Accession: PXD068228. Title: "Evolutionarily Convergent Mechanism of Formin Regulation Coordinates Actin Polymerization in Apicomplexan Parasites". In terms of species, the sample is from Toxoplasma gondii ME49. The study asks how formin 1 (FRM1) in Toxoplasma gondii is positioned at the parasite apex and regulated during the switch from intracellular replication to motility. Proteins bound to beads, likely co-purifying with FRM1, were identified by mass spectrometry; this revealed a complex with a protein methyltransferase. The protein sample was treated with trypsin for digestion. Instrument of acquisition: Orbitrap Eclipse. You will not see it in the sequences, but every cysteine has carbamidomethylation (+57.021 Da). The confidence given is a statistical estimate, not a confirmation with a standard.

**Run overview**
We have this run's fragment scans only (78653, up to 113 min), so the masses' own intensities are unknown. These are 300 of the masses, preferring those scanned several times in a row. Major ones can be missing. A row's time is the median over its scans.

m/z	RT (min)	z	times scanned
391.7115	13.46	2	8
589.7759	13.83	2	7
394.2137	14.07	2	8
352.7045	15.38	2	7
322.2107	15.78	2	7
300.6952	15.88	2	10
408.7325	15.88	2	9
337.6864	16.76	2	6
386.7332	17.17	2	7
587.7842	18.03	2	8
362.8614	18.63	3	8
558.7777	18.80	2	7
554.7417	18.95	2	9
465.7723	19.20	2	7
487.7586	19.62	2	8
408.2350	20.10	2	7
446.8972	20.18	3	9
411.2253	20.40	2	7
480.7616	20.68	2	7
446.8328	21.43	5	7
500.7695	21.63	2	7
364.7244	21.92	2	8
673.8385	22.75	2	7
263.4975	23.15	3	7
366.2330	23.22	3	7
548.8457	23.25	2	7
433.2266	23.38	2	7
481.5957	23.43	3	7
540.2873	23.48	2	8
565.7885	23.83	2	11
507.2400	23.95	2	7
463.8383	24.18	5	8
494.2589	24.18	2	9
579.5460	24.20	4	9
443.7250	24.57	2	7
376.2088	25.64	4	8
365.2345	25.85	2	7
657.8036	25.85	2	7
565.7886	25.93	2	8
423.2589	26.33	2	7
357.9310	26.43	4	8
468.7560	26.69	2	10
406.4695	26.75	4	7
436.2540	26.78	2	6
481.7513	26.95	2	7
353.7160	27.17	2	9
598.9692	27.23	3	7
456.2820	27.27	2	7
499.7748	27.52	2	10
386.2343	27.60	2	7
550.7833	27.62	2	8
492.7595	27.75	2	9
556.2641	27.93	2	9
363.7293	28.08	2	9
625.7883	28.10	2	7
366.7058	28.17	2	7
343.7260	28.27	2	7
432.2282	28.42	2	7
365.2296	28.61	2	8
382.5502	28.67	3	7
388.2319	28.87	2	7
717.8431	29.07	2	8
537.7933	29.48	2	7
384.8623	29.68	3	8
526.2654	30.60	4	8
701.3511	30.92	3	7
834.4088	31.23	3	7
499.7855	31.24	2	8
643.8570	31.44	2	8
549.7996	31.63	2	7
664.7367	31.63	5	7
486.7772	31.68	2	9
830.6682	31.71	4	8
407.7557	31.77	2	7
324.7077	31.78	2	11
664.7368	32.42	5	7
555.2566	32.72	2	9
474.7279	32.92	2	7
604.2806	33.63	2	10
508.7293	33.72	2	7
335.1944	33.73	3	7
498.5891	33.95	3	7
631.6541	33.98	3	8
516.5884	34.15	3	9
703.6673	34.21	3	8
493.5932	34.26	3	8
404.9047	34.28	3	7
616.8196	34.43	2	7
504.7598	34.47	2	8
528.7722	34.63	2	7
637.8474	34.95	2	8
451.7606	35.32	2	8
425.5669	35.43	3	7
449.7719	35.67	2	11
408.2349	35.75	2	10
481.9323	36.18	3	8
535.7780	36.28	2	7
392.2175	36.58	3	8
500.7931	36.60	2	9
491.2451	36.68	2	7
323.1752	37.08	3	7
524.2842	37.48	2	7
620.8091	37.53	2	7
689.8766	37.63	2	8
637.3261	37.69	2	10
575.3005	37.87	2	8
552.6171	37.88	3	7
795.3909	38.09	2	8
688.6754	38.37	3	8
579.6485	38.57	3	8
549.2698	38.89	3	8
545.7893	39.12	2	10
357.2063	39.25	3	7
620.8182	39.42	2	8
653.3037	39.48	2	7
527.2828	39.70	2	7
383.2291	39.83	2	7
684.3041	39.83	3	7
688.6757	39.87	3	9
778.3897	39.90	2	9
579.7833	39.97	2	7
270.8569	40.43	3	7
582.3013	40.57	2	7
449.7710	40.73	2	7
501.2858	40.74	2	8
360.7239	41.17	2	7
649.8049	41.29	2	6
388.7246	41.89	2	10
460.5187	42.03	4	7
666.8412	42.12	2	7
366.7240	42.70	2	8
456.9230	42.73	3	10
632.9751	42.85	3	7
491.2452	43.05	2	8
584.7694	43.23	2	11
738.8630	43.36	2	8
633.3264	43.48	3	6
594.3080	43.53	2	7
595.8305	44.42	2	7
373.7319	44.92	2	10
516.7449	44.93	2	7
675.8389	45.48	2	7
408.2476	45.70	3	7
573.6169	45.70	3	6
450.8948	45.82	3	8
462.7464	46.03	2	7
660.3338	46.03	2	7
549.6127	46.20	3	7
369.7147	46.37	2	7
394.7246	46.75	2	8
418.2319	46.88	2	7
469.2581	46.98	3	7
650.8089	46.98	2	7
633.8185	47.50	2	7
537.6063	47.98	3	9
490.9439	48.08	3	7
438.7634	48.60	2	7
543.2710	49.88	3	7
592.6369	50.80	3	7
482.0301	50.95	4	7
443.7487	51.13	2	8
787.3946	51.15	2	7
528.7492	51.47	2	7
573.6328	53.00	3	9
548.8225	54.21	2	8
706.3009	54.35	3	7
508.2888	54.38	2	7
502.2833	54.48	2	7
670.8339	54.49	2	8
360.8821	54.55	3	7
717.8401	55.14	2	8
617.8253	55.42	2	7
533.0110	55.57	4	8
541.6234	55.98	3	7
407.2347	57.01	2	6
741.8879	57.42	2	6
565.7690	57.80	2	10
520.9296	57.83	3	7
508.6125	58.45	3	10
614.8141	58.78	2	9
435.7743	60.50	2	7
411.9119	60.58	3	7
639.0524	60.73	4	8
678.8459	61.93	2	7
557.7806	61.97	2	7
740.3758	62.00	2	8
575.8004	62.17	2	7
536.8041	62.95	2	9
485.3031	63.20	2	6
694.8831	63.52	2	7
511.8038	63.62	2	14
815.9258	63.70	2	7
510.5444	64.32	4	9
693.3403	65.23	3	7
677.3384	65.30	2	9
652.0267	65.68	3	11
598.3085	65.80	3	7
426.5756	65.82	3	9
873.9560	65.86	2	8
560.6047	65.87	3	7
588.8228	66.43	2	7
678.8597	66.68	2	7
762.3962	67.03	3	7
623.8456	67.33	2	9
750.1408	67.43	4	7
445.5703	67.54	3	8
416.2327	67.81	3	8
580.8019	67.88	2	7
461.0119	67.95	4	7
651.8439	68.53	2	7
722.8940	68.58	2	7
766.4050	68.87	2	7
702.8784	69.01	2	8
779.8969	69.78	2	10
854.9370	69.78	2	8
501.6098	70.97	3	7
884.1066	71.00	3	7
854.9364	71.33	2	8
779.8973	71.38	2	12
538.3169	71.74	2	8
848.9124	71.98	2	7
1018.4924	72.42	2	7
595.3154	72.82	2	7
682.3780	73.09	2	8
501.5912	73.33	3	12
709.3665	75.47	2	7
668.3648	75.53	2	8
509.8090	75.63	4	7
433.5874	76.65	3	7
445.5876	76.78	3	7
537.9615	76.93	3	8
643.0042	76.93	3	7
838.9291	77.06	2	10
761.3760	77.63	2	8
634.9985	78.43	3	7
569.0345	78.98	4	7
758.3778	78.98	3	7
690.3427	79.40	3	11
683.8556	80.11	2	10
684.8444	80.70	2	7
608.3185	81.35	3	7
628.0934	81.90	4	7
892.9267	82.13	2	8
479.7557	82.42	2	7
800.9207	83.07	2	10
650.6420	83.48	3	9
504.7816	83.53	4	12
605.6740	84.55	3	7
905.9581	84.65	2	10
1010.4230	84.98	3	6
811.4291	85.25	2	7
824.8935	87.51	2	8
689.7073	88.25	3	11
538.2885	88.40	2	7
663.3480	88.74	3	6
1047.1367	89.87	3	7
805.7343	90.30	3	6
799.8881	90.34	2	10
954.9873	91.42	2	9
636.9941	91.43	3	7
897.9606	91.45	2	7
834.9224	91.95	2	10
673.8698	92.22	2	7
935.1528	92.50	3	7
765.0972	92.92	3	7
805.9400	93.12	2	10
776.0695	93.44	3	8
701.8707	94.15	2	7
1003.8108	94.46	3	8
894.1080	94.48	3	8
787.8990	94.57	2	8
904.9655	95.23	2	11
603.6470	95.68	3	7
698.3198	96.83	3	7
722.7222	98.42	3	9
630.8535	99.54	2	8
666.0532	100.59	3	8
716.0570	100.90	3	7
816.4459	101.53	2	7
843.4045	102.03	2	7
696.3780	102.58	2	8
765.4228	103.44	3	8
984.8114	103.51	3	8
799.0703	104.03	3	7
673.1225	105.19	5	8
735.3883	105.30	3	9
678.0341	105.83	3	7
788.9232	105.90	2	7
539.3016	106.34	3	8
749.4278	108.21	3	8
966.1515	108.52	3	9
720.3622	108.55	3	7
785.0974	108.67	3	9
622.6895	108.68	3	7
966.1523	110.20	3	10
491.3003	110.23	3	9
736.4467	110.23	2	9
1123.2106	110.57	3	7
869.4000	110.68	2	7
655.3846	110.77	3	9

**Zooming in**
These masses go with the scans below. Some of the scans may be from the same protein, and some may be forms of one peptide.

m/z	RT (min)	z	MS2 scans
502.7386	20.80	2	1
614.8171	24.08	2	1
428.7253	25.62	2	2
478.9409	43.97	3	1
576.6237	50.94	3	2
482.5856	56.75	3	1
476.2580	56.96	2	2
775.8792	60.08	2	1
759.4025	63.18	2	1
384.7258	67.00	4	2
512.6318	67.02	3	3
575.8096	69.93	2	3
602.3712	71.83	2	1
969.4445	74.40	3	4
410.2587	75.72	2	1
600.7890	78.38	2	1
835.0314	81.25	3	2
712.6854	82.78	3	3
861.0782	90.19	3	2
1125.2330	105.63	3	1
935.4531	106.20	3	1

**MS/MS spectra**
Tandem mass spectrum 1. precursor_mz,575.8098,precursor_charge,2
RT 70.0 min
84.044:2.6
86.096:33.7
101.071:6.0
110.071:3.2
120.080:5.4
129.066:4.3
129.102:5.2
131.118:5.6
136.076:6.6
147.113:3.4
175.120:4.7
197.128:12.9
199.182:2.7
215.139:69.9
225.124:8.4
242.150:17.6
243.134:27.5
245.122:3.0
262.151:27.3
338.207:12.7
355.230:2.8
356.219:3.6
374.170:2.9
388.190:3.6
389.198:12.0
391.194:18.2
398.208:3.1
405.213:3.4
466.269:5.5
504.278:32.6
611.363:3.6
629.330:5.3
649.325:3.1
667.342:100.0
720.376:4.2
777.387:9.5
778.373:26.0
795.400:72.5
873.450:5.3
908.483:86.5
Identified fragments: y1 +R at 175.12, y2 +S at 262.15, y3 +E at 391.19, y4 +L at 504.28, y5 +Y at 667.34, y6 +Q at 795.40, y6^2 at 398.21, y7 +L at 908.48, b2 +EI at 243.13, b3 +L at 356.22, y2-NH3 at 245.12, y3-NH3 at 374.17, y5-H2O at 649.33, y6-H2O at 777.39, y6-NH3 at 778.37, y6-H2O^2 at 389.20, b2-H2O at 225.12, b3-H2O at 338.21, b4-H2O at 466.27, b5-H2O at 629.33, a2 at 215.14, int(LQ) at 242.15, int(LQY) at 405.21, imm. E-H2O at 84.04, imm. L/I at 86.10, imm. Q at 101.07, imm. Y at 136.08
Possible sequences:
1. EILQYLESR (99%)
Source protein: SnoRNA binding domain-containing protein (TGME49_244100, A0A125YM09)

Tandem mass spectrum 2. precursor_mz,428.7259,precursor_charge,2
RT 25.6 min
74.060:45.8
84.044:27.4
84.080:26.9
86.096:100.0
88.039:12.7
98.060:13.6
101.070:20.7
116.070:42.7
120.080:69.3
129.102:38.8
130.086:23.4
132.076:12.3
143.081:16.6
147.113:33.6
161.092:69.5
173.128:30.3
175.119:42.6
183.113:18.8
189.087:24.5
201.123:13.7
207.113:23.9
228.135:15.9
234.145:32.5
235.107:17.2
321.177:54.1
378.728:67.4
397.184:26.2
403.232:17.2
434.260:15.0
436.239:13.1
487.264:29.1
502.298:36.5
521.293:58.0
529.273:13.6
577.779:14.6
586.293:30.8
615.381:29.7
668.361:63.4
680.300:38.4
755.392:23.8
Identified fragments: y1 +K at 147.11, y2 +S at 234.15, y3 +S at 321.18, y4 +L at 434.26, y5 +S at 521.29, y6 +F at 668.36, y7 +S at 755.39, b2 +TS at 189.09, y1-H2O at 129.10, y1-NH3 at 130.09, a1 at 74.06, a2 at 161.09, int(SL-CO) at 173.13, int(SL-H2O) at 183.11, int(SL) at 201.12, int(SF-CO) at 207.11, int(SF) at 235.11, imm. K-NH3 at 84.08, imm. L/I at 86.10, imm. F at 120.08
Possible sequences:
1. TSFSLSSK (99%)
Source protein: SnoRNA binding domain-containing protein (TGME49_244100, A0A125YM09)

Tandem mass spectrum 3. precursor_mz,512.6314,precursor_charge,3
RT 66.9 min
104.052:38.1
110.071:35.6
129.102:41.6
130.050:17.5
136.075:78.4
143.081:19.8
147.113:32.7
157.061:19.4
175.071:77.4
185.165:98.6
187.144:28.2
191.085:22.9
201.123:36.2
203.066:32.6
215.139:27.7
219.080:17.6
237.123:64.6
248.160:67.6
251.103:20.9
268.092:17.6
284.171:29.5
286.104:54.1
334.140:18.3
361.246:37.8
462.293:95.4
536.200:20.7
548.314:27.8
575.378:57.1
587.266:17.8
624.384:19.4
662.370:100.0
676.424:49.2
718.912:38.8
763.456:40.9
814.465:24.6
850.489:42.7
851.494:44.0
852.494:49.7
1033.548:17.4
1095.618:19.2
Identified fragments: y1 +K at 147.11, y2 +H at 284.17, y5 +LNI at 624.38, y7 +DI at 852.49, y9 +DK at 1095.62, y9^2 at 548.31, y11^2 +DI at 662.37, y12^2 +I at 718.91, y1-H2O at 129.10, a2 at 185.17, imm. H at 110.07
Possible sequences:
1. VIDIDKDILNIHK (99%)
Source protein: SnoRNA binding domain-containing protein (TGME49_244100, A0A125YM09)

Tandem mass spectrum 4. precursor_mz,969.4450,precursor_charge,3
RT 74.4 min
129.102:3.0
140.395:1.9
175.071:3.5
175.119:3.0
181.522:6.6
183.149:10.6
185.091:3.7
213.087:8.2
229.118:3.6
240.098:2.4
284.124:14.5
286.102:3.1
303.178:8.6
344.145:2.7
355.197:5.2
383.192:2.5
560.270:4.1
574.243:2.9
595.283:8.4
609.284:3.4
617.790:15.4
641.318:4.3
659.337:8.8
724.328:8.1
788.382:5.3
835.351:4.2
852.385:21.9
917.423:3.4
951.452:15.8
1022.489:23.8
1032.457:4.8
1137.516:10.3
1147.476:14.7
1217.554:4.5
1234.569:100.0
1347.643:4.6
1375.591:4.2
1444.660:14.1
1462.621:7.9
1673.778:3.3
Identified fragments: y1 +R at 175.12, y2 +Q at 303.18, y4 +YE at 595.28, y5 +E at 724.33, y6 +Q at 852.39, y7 +V at 951.45, y8 +A at 1022.49, y9 +D at 1137.52, y10 +P at 1234.57, y10^2 at 617.79, y11 +I at 1347.64, b2 +SS at 175.07, b5 +EQK at 560.27, b6 +V at 659.34, b7 +E at 788.38, b8 +E at 917.42, b9 +D at 1032.46, b10 +D at 1147.48, b10^2 at 574.24, b12 +LD at 1375.59, b13 +S at 1462.62, y6-NH3 at 835.35, y10-NH3 at 1217.55, y10-NH3^2 at 609.28, b3-H2O at 286.10, b6-H2O at 641.32, int(SP) at 185.09, int(PD) at 213.09, int(VE) at 229.12, int(PDA) at 284.12, int(DDL) at 344.15, int(PDAV) at 383.19
Possible sequences:
1. SSEQKVEEDDLDSPIPDAVQEYEQR (99%)
Source protein: SnoRNA binding domain-containing protein (TGME49_244100, A0A125YM09)

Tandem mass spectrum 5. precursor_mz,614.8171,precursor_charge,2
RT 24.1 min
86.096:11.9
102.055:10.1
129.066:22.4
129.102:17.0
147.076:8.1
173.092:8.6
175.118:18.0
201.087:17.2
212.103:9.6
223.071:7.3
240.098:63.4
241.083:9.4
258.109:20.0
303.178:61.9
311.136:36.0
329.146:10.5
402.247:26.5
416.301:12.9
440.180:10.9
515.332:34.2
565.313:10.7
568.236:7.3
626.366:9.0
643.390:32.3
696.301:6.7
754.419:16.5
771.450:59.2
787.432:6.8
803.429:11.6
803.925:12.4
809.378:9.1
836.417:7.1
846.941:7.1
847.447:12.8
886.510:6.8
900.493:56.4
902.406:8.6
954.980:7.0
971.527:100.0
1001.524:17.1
Identified fragments: y1 +R at 175.12, y3 +GA at 303.18, y4 +V at 402.25, y5 +L at 515.33, y6 +Q at 643.39, y7 +Q at 771.45, y8 +E at 900.49, y9 +A at 971.53, b2 +EQ at 258.11, b3 +A at 329.15, y6-NH3 at 626.37, y7-NH3 at 754.42, b2-H2O at 240.10, b2-NH3 at 241.08, b3-H2O at 311.14, b4-H2O at 440.18, b5-H2O at 568.24, b6-H2O at 696.30, b7-H2O at 809.38, a1 at 102.06, int(GA) at 129.07, int(AE-CO) at 173.09, int(AE) at 201.09, imm. L/I at 86.10
Possible sequences:
1. EQAEQQLVGAR (99%)
Source protein: HEAT repeat-containing protein (TGME49_295040, A0A125YVL8)

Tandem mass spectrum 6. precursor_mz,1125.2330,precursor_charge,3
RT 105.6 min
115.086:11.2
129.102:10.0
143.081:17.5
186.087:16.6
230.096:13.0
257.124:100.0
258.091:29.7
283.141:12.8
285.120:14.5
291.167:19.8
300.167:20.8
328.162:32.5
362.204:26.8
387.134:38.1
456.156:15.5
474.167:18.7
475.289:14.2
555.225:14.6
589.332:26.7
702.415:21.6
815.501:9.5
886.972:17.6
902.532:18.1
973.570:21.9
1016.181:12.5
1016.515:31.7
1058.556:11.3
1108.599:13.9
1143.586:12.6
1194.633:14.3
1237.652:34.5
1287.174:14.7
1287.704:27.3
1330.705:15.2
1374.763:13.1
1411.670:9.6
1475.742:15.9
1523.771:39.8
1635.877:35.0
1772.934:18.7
Identified fragments: y3 +GSK at 291.17, y4 +A at 362.20, y5 +L at 475.29, y6 +N at 589.33, y7 +L at 702.42, y8 +L at 815.50, y9 +S at 902.53, y10 +A at 973.57, y15 at 1374.76, y18 +GGF at 1635.88, y19 +H at 1772.93, y19^2 at 886.97, y22^2 +TEL at 1058.56, y26^2 at 1237.65, y27^2 +V at 1287.17, y28^2 +S at 1330.71, y31^2 +PCE at 1523.77, b2 +AA at 143.08, b3 +N at 257.12, b4 +A at 328.16, y1-H2O at 129.10, a2 at 115.09, a4 at 300.17, int(AN) at 186.09, int(PC-CO) at 230.10, int(PC) at 258.09, int(NAP) at 283.14, int(PCE) at 387.13, int(PCES) at 474.17
Possible sequences:
1. AANAPCESVSTAVTELHGGFSGGTVASLLNLAGSK (99%)
Source protein: Saccharopine dehydrogenase domain-containing protein (TGME49_215290, S8ESS6)

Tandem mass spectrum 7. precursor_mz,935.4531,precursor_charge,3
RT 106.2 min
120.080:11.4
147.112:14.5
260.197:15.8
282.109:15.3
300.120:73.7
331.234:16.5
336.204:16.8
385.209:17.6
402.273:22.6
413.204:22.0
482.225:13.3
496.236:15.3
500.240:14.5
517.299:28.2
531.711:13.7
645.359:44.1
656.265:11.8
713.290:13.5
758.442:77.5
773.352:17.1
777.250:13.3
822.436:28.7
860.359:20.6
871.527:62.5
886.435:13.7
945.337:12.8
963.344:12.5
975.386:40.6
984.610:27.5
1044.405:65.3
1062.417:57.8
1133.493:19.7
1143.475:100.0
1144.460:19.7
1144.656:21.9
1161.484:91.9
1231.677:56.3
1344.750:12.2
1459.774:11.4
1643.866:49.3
Identified fragments: y1 +K at 147.11, y2 +L at 260.20, y3 +A at 331.23, y4 +A at 402.27, y5 +D at 517.30, y6 +Q at 645.36, y7 +L at 758.44, y8 +L at 871.53, y9 +L at 984.61, y10 +C at 1144.66, y11 +S at 1231.68, y12 +L at 1344.75, y13 +D at 1459.77, y15 +PS at 1643.87, y15^2 at 822.44, b3 +VVH at 336.20, b4 +C at 496.24, b5 +C at 656.27, b6 +G at 713.29, b7 +F at 860.36, b8 +D at 975.39, b9 +S at 1062.42, b9^2 at 531.71, b10 +V at 1161.48, b9-H2O at 1044.41, b10-H2O at 1143.48, a10 at 1133.49, int(PSD-H2O) at 282.11, int(PSD) at 300.12, int(PSDL) at 413.20, int(PSDLS) at 500.24, imm. F at 120.08
Possible sequences:
1. VVHCCGFDSVPSDLSCLLLQDAALK (99%)
Source protein: Saccharopine dehydrogenase domain-containing protein (TGME49_215290, S8ESS6)

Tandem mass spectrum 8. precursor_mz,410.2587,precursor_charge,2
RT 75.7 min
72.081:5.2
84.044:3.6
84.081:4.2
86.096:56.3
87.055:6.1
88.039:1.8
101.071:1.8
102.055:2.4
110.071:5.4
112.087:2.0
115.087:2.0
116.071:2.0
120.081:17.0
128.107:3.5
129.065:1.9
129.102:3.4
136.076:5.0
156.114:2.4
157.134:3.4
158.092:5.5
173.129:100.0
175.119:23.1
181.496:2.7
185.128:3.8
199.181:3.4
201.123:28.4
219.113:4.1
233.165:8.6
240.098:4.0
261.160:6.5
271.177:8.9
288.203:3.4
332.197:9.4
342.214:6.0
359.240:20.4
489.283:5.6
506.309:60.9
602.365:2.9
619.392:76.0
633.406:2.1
Identified fragments: y1 +R at 175.12, y2 +L at 288.20, y3 +A at 359.24, y4 +F at 506.31, y5 +L at 619.39, b2 +SL at 201.12, y1-NH3 at 158.09, y2-NH3 at 271.18, y3-NH3 at 342.21, y4-NH3 at 489.28, y5-NH3 at 602.37, a2 at 173.13, int(AL-CO) at 157.13, int(AL) at 185.13, int(FA) at 219.11, int(LF-CO) at 233.17, int(LF) at 261.16, int(LFA) at 332.20, imm. L/I at 86.10, imm. R-NH3 at 112.09, imm. F at 120.08
Possible sequences:
1. SLLFALR (99%)
Source protein: Saccharopine dehydrogenase domain-containing protein (TGME49_215290, S8ESS6)

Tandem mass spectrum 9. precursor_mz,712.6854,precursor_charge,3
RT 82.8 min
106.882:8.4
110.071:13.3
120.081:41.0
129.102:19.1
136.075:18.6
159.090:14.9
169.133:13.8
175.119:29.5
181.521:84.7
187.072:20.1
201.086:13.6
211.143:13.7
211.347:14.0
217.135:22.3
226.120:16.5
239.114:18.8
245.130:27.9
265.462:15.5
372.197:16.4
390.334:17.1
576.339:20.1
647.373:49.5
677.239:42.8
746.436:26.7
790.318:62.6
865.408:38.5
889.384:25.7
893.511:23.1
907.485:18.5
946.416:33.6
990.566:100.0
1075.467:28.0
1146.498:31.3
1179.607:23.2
Identified fragments: y5 at 576.34, y6 +A at 647.37, y7 +V at 746.44, y8 +F at 893.51, y9 +P at 990.57, b2 +TH at 239.11, b5 +YCD at 677.24, b6 +L at 790.32, b7 +V at 889.38, b8 +G at 946.42, b9 +E at 1075.47, b10 +A at 1146.50, y1-H2O at 129.10, int(GE) at 187.07, int(EA) at 201.09, int(PF-CO) at 217.14, int(PF) at 245.13, imm. H at 110.07, imm. F at 120.08, imm. Y at 136.08
Possible sequences:
1. THYCDLVGEAPFVALTSQK (99%)
Source protein: Saccharopine dehydrogenase domain-containing protein (TGME49_215290, S8ESS6)

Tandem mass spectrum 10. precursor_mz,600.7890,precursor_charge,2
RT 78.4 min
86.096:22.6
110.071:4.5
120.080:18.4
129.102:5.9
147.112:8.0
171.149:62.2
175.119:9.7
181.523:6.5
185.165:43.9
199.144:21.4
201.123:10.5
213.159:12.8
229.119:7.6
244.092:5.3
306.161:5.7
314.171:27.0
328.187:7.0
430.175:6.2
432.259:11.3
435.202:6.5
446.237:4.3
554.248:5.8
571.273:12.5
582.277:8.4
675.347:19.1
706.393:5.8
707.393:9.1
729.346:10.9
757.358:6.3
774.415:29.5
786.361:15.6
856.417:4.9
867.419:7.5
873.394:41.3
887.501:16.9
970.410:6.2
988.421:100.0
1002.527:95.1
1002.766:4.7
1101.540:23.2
Identified fragments: y1 +R at 175.12, y2 +M at 306.16, y3 +E at 435.20, y4 +F at 582.28, y5 +F at 729.35, y6 +G at 786.36, y7 +S at 873.39, y8 +D at 988.42, b2 +VL at 213.16, b3 +D at 328.19, y8-H2O at 970.41, a2 at 185.17, int(LD-CO) at 201.12, int(LD) at 229.12, imm. L/I at 86.10, imm. F at 120.08
Possible sequences:
1. VLDSGFFEMR (99%)
Source protein: Saccharopine dehydrogenase domain-containing protein (TGME49_215290, S8ESS6)
Looks chimeric with: VVDIVNEWVK, 2+, precursor 600.84. Ions: y1 at 147.11, b2 at 199.14, b3 at 314.17, y3 at 432.26, y5 at 675.35, y6 at 774.42, y7 at 887.50, y8 at 1002.53

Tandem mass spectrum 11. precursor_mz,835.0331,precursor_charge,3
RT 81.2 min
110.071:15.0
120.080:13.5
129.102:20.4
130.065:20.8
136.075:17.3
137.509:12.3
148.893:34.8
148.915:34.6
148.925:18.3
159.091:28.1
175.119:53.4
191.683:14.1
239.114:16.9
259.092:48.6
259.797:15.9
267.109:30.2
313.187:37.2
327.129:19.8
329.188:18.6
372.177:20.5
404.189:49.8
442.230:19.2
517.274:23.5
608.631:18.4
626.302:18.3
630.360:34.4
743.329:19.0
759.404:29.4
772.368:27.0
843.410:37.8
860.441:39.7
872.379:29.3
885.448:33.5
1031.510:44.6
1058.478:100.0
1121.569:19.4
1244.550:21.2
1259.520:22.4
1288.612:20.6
Identified fragments: y1 +R at 175.12, y6 at 772.37, y7 +A at 843.41, y9 +SQ at 1058.48, y10 +W at 1244.55, b2 +HE at 267.11, b6 at 743.33, b6^2 at 372.18, b7 +E at 872.38, b11 at 1259.52, a2 at 239.11, int(EE) at 259.09, imm. H at 110.07, imm. F at 120.08, imm. Y at 136.08, imm. W at 159.09
Possible sequences:
1. HEELSFEGENSWSQADTYFAR (90%)
Source protein: Transmembrane protein (TGME49_205330, A0A125YNT4)

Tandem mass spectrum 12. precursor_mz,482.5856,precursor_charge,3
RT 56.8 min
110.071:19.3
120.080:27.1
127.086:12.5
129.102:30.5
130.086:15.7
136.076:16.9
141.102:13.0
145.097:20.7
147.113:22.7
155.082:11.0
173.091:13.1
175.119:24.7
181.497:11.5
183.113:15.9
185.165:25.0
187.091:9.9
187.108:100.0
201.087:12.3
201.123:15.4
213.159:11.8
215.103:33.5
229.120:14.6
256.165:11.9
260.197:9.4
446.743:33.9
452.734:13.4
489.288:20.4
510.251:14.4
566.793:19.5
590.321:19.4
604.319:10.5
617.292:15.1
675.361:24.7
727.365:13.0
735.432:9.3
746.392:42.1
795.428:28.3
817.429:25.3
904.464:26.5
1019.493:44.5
Identified fragments: y1 +R at 175.12, y3 +KW at 489.29, y4 +D at 604.32, y5 +A at 675.36, y6 +A at 746.39, y7 +A at 817.43, y8 +S at 904.46, y8^2 at 452.73, y9 +D at 1019.49, y9^2 at 510.25, y10^2 +L at 566.79, b2 +DV at 215.10, a2 at 187.11, int(VL-CO) at 185.17, int(LD-CO) at 201.12, int(VL) at 213.16, int(LD) at 229.12
Possible sequences:
1. DVVLDSAAADKWR (99%)
Source protein: HEAT repeat-containing protein (TGME49_295040, A0A125YVL8)

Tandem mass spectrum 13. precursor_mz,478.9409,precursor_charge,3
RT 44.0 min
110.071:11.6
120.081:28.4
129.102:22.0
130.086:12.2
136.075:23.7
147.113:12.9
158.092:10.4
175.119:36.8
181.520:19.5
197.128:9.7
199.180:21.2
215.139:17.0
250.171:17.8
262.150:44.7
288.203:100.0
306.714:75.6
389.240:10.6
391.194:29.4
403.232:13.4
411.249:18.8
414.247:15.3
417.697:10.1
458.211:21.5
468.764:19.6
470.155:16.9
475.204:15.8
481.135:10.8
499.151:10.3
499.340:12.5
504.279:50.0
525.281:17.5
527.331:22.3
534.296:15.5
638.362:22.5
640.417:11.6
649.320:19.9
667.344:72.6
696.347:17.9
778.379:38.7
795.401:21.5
Compared with scan 1, this peptide measures about 284.20 Da heavier. The peaks in common include scan 1's y1, y2, y3, y4, y5 and y6. Shifted by that mass: scan 1's b2 to 527.33 (b4 here), b3 to 640.42 (b5 here).
Identified fragments: y1 +R at 175.12, y2 +S at 262.15, y3 +E at 391.19, y4 +L at 504.28, y5 +Y at 667.34, y6 +Q at 795.40, b3 +RKE at 414.25, b4 +I at 527.33, b5 +L at 640.42, y1-NH3 at 158.09, y6-NH3 at 778.38, a4 at 499.34, imm. Y at 136.08
Possible sequences:
1. RKEILQYLESR (99%)
Source protein: SnoRNA binding domain-containing protein (TGME49_244100, A0A125YM09)

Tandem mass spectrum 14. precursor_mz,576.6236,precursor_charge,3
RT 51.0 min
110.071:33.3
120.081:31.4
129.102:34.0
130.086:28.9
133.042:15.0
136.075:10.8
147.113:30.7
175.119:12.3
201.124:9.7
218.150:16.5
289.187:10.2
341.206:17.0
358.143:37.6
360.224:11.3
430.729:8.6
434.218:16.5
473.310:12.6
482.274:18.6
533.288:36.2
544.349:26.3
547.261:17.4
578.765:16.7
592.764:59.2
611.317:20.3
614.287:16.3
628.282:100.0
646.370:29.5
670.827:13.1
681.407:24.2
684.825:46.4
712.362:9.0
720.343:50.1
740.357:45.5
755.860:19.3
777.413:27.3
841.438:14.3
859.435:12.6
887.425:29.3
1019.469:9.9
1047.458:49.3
Identified fragments: y1 +K at 147.11, y2 +A at 218.15, y3 +A at 289.19, y4 +A at 360.22, y5 +I at 473.31, y6 +A at 544.35, y7 +H at 681.41, y7^2 at 341.21, y8 +C at 841.44, b4 at 482.27, b5 +E at 611.32, b6 +E at 740.36, b7 +F at 887.43, b8 +C at 1047.46, b9^2 +H at 592.76, b10^2 +A at 628.28, b11^2 +I at 684.83, b12^2 +A at 720.34, b13^2 +A at 755.86, y1-H2O at 129.10, y1-NH3 at 130.09, y2-NH3 at 201.12, b3-H2O^2 at 175.12, a6 at 712.36, a7 at 859.44, a8 at 1019.47, imm. H at 110.07, imm. F at 120.08, imm. C(cam) at 133.04
Possible sequences:
1. RLPDEEFCHAIAAAK (99%)
Source protein: SnoRNA binding domain-containing protein (TGME49_244100, A0A125YM09)

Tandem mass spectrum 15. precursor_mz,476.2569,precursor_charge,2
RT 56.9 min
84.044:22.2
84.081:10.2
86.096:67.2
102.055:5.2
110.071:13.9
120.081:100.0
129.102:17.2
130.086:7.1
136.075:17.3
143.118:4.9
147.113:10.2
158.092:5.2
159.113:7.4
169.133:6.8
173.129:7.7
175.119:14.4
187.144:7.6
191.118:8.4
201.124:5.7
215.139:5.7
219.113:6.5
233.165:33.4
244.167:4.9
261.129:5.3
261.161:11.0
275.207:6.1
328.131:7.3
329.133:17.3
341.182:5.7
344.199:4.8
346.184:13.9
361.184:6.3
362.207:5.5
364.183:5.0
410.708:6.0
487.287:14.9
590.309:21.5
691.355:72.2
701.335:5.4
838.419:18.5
Identified fragments: y1 +R at 175.12, y4 +GGG at 346.18, y6 +IM at 590.31, y7 +T at 691.36, y8 +F at 838.42, b2 +IF at 261.16, b3 +T at 362.21, y1-NH3 at 158.09, y8-H2O^2 at 410.71, b3-H2O at 344.20, a2 at 233.17, int(TI-CO) at 187.14, int(TI) at 215.14, imm. L/I at 86.10, imm. F at 120.08
Possible sequences:
1. IFTIMGGGR (99%)
Source protein: Transmembrane protein (TGME49_205330, A0A125YNT4)

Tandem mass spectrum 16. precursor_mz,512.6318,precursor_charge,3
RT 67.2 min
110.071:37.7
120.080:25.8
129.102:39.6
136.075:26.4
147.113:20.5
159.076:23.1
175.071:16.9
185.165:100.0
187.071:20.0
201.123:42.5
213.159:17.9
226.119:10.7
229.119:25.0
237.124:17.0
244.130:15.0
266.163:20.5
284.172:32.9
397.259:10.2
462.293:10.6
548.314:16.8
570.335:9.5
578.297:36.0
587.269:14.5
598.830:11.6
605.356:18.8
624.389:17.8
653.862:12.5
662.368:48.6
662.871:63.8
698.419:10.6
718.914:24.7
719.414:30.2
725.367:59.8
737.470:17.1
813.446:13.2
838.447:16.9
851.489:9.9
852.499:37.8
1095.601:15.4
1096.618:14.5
The same precursor as scan 3 and at about the same time. Recurring here: scan 3's y1, y2, y5, y7, y9, y9^2, y11^2 and y12^2.
Identified fragments: y1 +K at 147.11, y2 +H at 284.17, y3 +I at 397.26, y5 +LN at 624.39, y6 +I at 737.47, y7 +D at 852.50, y9 +DK at 1095.60, y9^2 at 548.31, y11^2 +DI at 662.37, y12^2 +I at 718.91, b2 +VI at 213.16, y1-H2O at 129.10, y2-H2O at 266.16, y11-NH3^2 at 653.86, a2 at 185.17, int(ID-CO) at 201.12, int(ID) at 229.12, int(DK) at 244.13, imm. H at 110.07, y11^2 iso1 at 662.87, y12^2 iso1 at 719.41
Possible sequences:
1. VIDIDKDILNIHK (99%)
Source protein: SnoRNA binding domain-containing protein (TGME49_244100, A0A125YM09)

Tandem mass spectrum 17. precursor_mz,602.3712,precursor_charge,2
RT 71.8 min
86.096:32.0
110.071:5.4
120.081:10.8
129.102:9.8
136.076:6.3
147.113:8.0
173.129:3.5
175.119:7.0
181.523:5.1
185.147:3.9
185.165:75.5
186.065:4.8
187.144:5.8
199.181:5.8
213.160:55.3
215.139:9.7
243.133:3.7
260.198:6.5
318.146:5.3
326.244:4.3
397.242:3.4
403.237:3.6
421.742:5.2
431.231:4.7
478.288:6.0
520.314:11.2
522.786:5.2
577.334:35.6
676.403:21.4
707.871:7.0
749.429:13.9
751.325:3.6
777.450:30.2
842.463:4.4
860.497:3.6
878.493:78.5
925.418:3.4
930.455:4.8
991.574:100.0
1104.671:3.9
Identified fragments: y1 +K at 147.11, y2 +L at 260.20, y4 +PY at 520.31, y5 +G at 577.33, y6 +V at 676.40, y7 +T at 777.45, y8 +T at 878.49, y9 +I at 991.57, y10 +I at 1104.67, b2 +VI at 213.16, b3 +I at 326.24, y1-H2O at 129.10, a2 at 185.17, int(IT-CO) at 187.14, int(IT) at 215.14, int(GPY) at 318.15, int(GPYL) at 431.23, imm. L/I at 86.10, imm. Y at 136.08
Possible sequences:
1. VIITTVGPYLK (99%)
Source protein: Saccharopine dehydrogenase domain-containing protein (TGME49_215290, S8ESS6)

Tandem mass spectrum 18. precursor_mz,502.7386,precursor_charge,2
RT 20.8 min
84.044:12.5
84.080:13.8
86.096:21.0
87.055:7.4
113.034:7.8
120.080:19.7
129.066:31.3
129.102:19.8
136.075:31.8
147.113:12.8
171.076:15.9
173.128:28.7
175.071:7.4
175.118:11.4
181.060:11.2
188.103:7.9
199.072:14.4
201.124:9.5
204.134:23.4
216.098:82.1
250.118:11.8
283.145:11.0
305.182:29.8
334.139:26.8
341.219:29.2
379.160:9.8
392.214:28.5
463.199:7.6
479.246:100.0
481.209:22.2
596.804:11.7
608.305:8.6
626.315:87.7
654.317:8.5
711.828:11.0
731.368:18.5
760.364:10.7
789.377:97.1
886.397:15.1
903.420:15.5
Identified fragments: y1 +K at 147.11, y2 +G at 204.13, y3 +T at 305.18, y4 +S at 392.21, y5 +S at 479.25, y6 +F at 626.32, y7 +Y at 789.38, y8 +N at 903.42, b2 +TN at 216.10, b3 +Y at 379.16, y1-H2O at 129.10, y6-H2O at 608.31, y8-NH3 at 886.40, b2-NH3 at 199.07, a2 at 188.10, int(SS) at 175.07, imm. K-NH3 at 84.08, imm. N at 87.06, imm. F at 120.08, imm. Y at 136.08
Possible sequences:
1. TNYFSSTGK (99%)
Source protein: SnoRNA binding domain-containing protein (TGME49_244100, A0A125YM09)

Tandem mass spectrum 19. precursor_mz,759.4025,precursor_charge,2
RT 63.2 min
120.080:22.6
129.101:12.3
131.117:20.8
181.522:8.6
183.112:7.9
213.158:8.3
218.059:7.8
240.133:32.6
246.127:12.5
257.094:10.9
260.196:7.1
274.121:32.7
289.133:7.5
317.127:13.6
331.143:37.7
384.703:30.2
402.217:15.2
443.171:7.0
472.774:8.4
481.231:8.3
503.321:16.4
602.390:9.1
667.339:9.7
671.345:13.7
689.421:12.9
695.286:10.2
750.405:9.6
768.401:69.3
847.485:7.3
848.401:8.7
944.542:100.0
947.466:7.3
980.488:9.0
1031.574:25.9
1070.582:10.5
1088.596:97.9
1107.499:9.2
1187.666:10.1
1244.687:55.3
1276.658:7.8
Identified fragments: y2 +LK at 260.20, y5 +GSV at 503.32, y6 +V at 602.39, y7 +S at 689.42, y9 +SA at 847.49, y10 +P at 944.54, y10^2 at 472.77, y11 +S at 1031.57, y12 +G at 1088.60, y13 +V at 1187.67, y14 +G at 1244.69, b2 +LC at 274.12, b3 +G at 331.14, y1-H2O at 129.10, y12-H2O at 1070.58, a2 at 246.13, parent-H2O^2 at 750.41, int(VL) at 213.16, int(CG) at 218.06, int(CGV) at 317.13
Possible sequences:
1. LCGVGSPSASVGSVLK (99%)
Source protein: Saccharopine dehydrogenase domain-containing protein (TGME49_215290, S8ESS6)

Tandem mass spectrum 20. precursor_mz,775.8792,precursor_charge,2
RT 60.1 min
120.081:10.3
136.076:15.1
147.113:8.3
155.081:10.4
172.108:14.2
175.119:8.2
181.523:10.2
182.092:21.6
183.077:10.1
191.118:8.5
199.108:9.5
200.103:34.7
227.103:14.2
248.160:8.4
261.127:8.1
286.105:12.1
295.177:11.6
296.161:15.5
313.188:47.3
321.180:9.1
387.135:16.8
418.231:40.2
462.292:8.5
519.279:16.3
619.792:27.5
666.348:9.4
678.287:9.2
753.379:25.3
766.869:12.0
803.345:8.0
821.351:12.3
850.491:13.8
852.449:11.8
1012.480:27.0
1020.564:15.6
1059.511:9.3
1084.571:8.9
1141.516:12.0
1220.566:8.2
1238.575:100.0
Identified fragments: y1 +K at 147.11, y3 +SS at 321.18, y4 +P at 418.23, y5 +T at 519.28, y6 +F at 666.35, y7 +S at 753.38, y8 +V at 852.45, y9 +C at 1012.48, y10 +E at 1141.52, y11 +P at 1238.58, y11^2 at 619.79, b2 +QA at 200.10, b3 +L at 313.19, y11-H2O at 1220.57, b2-H2O at 182.09, b2-NH3 at 183.08, b3-H2O at 295.18, b3-NH3 at 296.16, a2 at 172.11, int(TP) at 199.11, int(PE) at 227.10, int(PEC) at 387.14, imm. F at 120.08
Possible sequences:
1. QALPECVSFTPSSK (99%)
Source protein: Saccharopine dehydrogenase domain-containing protein (TGME49_215290, S8ESS6)

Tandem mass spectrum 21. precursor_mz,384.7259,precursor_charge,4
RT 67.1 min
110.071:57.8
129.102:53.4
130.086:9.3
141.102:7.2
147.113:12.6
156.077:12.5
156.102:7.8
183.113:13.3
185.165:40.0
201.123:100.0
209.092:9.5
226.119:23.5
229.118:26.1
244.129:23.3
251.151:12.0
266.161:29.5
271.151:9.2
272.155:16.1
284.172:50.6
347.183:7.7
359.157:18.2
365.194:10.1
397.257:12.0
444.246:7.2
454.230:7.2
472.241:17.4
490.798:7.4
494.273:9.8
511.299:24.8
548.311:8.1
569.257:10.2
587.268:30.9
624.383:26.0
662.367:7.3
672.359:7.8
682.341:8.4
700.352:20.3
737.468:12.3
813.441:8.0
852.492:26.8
Same neutral mass as scan 16, in a different charge state and at about the same time. Shared peaks include that scan's y1, y2, y3, y5, y6, y7, y9^2 and y11^2.
Identified fragments: y1 +K at 147.11, y2 +H at 284.17, y3 +I at 397.26, y4 +N at 511.30, y5 +L at 624.38, y6 +I at 737.47, y7 +D at 852.49, y8^2 +K at 490.80, y9^2 +D at 548.31, y11^2 +DI at 662.37, y1-H2O at 129.10, y1-NH3 at 130.09, y2-H2O at 266.16, y4-NH3 at 494.27, a2 at 185.17, int(DKD) at 359.16, int(NIH) at 365.19, int(DIDK) at 472.24, imm. H at 110.07
Possible sequences:
1. VIDIDKDILNIHK (99%)
Source protein: SnoRNA binding domain-containing protein (TGME49_244100, A0A125YM09)

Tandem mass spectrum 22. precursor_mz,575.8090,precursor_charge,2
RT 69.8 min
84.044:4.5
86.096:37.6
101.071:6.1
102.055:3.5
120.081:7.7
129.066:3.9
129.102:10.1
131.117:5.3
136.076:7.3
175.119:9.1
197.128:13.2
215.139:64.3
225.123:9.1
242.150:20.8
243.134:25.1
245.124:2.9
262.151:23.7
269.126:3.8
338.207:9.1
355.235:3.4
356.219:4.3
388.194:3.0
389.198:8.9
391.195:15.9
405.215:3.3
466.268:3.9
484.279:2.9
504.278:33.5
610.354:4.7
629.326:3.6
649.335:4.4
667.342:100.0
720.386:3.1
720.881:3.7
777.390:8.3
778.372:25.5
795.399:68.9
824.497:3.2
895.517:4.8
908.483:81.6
The same precursor as scan 1 and at about the same time. Shared peaks include that scan's b3, y1, y2, y3, y4, y5, y6 and y7.
Identified fragments: y1 +R at 175.12, y2 +S at 262.15, y3 +E at 391.20, y4 +L at 504.28, y5 +Y at 667.34, y6 +Q at 795.40, y7 +L at 908.48, b2 +EI at 243.13, b3 +L at 356.22, b4 +Q at 484.28, y2-NH3 at 245.12, y5-H2O at 649.34, y6-H2O at 777.39, y6-NH3 at 778.37, y6-H2O^2 at 389.20, b2-H2O at 225.12, b3-H2O at 338.21, b4-H2O at 466.27, b5-H2O at 629.33, a1 at 102.06, a2 at 215.14, int(LQ) at 242.15, int(ILQ) at 355.24, int(LQY) at 405.22, imm. E-H2O at 84.04, imm. L/I at 86.10, imm. Q at 101.07, imm. Y at 136.08
Possible sequences:
1. EILQYLESR (99%)
Source protein: SnoRNA binding domain-containing protein (TGME49_244100, A0A125YM09)

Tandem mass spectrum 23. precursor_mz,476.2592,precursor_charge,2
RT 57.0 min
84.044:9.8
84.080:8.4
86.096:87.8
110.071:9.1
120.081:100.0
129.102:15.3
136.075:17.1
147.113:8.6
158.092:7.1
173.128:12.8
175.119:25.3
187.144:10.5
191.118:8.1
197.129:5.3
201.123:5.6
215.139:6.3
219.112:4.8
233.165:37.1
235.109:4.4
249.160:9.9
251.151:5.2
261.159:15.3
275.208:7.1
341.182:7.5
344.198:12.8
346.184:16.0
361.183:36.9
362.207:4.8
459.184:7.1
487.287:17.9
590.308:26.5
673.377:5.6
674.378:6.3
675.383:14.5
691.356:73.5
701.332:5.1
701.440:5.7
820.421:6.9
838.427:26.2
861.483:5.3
The same precursor as scan 15 and at about the same time. Shared peaks include scan 15's b2, b3, y1, y4, y6, y7 and y8.
Identified fragments: y1 +R at 175.12, y4 +GGG at 346.18, y6 +IM at 590.31, y7 +T at 691.36, y8 +F at 838.43, b2 +IF at 261.16, b3 +T at 362.21, y1-NH3 at 158.09, y8-H2O at 820.42, b3-H2O at 344.20, a2 at 233.17, int(TI-CO) at 187.14, int(TI-H2O) at 197.13, int(TI) at 215.14, imm. L/I at 86.10, imm. F at 120.08
Possible sequences:
1. IFTIMGGGR (99%)
Source protein: Transmembrane protein (TGME49_205330, A0A125YNT4)

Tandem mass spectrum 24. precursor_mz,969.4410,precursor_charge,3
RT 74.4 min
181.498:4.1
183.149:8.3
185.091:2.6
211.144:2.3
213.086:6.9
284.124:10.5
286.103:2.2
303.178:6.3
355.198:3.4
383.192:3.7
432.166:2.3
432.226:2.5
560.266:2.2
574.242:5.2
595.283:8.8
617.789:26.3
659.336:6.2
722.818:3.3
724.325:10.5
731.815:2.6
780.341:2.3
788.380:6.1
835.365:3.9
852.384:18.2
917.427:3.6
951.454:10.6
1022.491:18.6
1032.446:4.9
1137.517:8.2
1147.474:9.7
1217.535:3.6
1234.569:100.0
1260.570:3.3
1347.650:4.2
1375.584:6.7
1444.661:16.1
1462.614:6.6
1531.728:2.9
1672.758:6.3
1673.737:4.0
The same precursor as scan 4 and at about the same time. Shared peaks include scan 4's y5, y6, y7, y8, y9, y10, y10^2 and y11.
Identified fragments: y2 +QR at 303.18, y4 +YE at 595.28, y5 +E at 724.33, y6 +Q at 852.38, y7 +V at 951.45, y8 +A at 1022.49, y9 +D at 1137.52, y10 +P at 1234.57, y10^2 at 617.79, y11 +I at 1347.65, y13 +SP at 1531.73, b5 at 560.27, b6 +V at 659.34, b7 +E at 788.38, b8 +E at 917.43, b9 +D at 1032.45, b10 +D at 1147.47, b10^2 at 574.24, b11 +L at 1260.57, b12 +D at 1375.58, b13 +S at 1462.61, b13^2 at 731.82, b14^2 +P at 780.34, b15 +I at 1672.76, y6-NH3 at 835.37, y10-NH3 at 1217.54, b3-H2O at 286.10, int(PI-CO) at 183.15, int(SP) at 185.09, int(PI) at 211.14, int(PD) at 213.09, int(PDA) at 284.12, int(PDAV) at 383.19
Possible sequences:
1. SSEQKVEEDDLDSPIPDAVQEYEQR (99%)
Source protein: SnoRNA binding domain-containing protein (TGME49_244100, A0A125YM09)

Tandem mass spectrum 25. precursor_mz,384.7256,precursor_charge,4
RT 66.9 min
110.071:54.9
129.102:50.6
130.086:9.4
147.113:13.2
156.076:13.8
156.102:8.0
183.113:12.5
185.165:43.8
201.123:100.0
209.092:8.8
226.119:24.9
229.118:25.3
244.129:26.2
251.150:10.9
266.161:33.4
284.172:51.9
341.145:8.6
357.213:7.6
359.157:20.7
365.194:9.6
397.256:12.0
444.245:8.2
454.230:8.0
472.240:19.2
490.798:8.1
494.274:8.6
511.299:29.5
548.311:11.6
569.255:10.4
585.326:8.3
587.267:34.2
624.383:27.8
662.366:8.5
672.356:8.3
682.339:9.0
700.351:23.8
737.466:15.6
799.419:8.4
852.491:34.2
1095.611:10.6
Same neutral mass as scan 16, at another charge and at about the same time. Shared peaks include scan 16's y2, y3, y5, y6, y7, y9, y9^2 and y11^2.
Identified fragments: y1 +K at 147.11, y2 +H at 284.17, y3 +I at 397.26, y4 +N at 511.30, y5 +L at 624.38, y6 +I at 737.47, y7 +D at 852.49, y8^2 +K at 490.80, y9 +D at 1095.61, y9^2 at 548.31, y11^2 +DI at 662.37, b7 at 799.42, y1-H2O at 129.10, y1-NH3 at 130.09, y2-H2O at 266.16, y4-NH3 at 494.27, a2 at 185.17, int(ID-CO) at 201.12, int(ID) at 229.12, int(DK) at 244.13, int(IH) at 251.15, int(IDK) at 357.21, int(DKD) at 359.16, int(NIH) at 365.19, int(DIDK) at 472.24, imm. H at 110.07
Possible sequences:
1. VIDIDKDILNIHK (99%)
Source protein: SnoRNA binding domain-containing protein (TGME49_244100, A0A125YM09)

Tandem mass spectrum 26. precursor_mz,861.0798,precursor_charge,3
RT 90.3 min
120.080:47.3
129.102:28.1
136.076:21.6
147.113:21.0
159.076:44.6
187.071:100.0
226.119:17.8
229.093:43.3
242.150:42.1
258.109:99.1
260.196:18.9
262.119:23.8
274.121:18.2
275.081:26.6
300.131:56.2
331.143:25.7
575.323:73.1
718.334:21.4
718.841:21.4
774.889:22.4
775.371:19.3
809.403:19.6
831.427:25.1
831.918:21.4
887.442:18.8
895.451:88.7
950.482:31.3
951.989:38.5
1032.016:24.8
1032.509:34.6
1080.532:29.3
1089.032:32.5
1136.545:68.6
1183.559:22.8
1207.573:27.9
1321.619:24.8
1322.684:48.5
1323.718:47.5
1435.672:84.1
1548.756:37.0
Identified fragments: y1 +K at 147.11, y2 +L at 260.20, y5 +PSM at 575.32, y8 +SCK at 950.48, y10 +GE at 1136.55, y11 +A at 1207.57, y12 +N at 1321.62, y13 +N at 1435.67, y13^2 at 718.33, y14 +I at 1548.76, y14^2 at 774.89, y15^2 +L at 831.43, y17^2 +GA at 895.45, y18^2 +L at 951.99, y19^2 +C at 1032.02, y20^2 +N at 1089.03, b2 +DA at 187.07, b3 +A at 258.11, y1-H2O at 129.10, y20-NH3^2 at 1080.53, a2 at 159.08, int(NN) at 229.09, int(LGA) at 242.15, int(FN) at 262.12, int(CL) at 274.12, int(NC) at 275.08, int(NNA) at 300.13, int(CLG) at 331.14, imm. F at 120.08, y13^2 iso1 at 718.84, y19^2 iso1 at 1032.51
Possible sequences:
1. DAAFNCLGALINNAGESCKPSMLK (99%)
Source protein: HEAT repeat-containing protein (TGME49_295040, A0A125YVL8)

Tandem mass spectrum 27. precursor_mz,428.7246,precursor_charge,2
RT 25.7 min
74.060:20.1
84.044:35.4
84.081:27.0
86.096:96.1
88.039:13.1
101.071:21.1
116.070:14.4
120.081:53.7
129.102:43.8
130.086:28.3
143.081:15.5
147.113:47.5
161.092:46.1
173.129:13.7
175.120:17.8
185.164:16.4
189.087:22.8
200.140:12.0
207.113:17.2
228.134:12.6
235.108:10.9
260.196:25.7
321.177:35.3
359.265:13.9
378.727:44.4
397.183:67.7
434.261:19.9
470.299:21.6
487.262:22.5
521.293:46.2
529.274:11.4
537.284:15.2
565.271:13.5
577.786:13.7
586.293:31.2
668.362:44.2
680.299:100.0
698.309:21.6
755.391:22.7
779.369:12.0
The same precursor as scan 2 and at about the same time. The peaks in common include that scan's b2, y1, y3, y4, y5, y6 and y7.
Identified fragments: y1 +K at 147.11, y3 +SS at 321.18, y4 +L at 434.26, y5 +S at 521.29, y6 +F at 668.36, y7 +S at 755.39, b2 +TS at 189.09, y1-H2O at 129.10, y1-NH3 at 130.09, a1 at 74.06, a2 at 161.09, int(SF-CO) at 207.11, int(SF) at 235.11, imm. K-NH3 at 84.08, imm. L/I at 86.10, imm. F at 120.08
Possible sequences:
1. TSFSLSSK (99%)
Source protein: SnoRNA binding domain-containing protein (TGME49_244100, A0A125YM09)

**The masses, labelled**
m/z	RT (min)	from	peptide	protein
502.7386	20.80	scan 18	TNYFSSTGK	SnoRNA binding domain-containing protein (A0A125YM09)
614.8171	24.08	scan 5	EQAEQQLVGAR	HEAT repeat-containing protein (A0A125YVL8)
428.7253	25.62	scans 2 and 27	TSFSLSSK	SnoRNA binding domain-containing protein (A0A125YM09)
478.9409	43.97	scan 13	RKEILQYLESR	SnoRNA binding domain-containing protein (A0A125YM09)
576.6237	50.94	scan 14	RLPDEEFCHAIAAAK	SnoRNA binding domain-containing protein (A0A125YM09)
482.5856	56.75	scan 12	DVVLDSAAADKWR	HEAT repeat-containing protein (A0A125YVL8)
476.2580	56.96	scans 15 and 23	IFTIMGGGR	Transmembrane protein (A0A125YNT4)
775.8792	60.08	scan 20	QALPECVSFTPSSK	Saccharopine dehydrogenase domain-containing protein (S8ESS6)
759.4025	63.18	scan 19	LCGVGSPSASVGSVLK	Saccharopine dehydrogenase domain-containing protein (S8ESS6)
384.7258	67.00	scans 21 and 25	VIDIDKDILNIHK	SnoRNA binding domain-containing protein (A0A125YM09)
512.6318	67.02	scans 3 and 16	VIDIDKDILNIHK	SnoRNA binding domain-containing protein (A0A125YM09)
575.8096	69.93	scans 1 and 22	EILQYLESR	SnoRNA binding domain-containing protein (A0A125YM09)
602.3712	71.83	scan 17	VIITTVGPYLK	Saccharopine dehydrogenase domain-containing protein (S8ESS6)
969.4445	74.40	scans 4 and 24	SSEQKVEEDDLDSPIPDAVQEYEQR	SnoRNA binding domain-containing protein (A0A125YM09)
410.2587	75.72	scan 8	SLLFALR	Saccharopine dehydrogenase domain-containing protein (S8ESS6)
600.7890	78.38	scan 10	VLDSGFFEMR	Saccharopine dehydrogenase domain-containing protein (S8ESS6)
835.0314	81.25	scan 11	HEELSFEGENSWSQADTYFAR	Transmembrane protein (A0A125YNT4)
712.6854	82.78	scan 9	THYCDLVGEAPFVALTSQK	Saccharopine dehydrogenase domain-containing protein (S8ESS6)
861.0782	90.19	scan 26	DAAFNCLGALINNAGESCKPSMLK	HEAT repeat-containing protein (A0A125YVL8)
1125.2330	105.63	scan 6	AANAPCESVSTAVTELHGGFSGGTVASLLNLAGSK	Saccharopine dehydrogenase domain-containing protein (S8ESS6)
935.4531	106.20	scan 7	VVHCCGFDSVPSDLSCLLLQDAALK	Saccharopine dehydrogenase domain-containing protein (S8ESS6)

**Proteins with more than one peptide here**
- Scans 1, 2, 3, 4, 13, 14, 16, 18, 21, 22, 24, 25 and 27: 7 peptides of SnoRNA binding domain-containing protein (TGME49_244100, A0A125YM09). These scans cover residues 61-85, 136-148, 220-234, 243-253, 300-307 and 529-537 of its 553 residues.
- Scans 5, 12 and 26: 3 peptides of HEAT repeat-containing protein (TGME49_295040, A0A125YVL8). These scans cover residues 34-44, 92-104 and 582-605 of its 971 residues.
- Scans 6, 7, 8, 9, 10, 17, 19 and 20: 8 peptides of Saccharopine dehydrogenase domain-containing protein (TGME49_215290, S8ESS6). These scans cover residues 99-109, 123-141, 153-212, 223-236, 318-324, 337-346 and 398-413 of its 440 residues.
- Scans 11, 15 and 23: 2 peptides of Transmembrane protein (TGME49_205330, A0A125YNT4). These scans cover residues 121-141 and 288-296 of its 331 residues.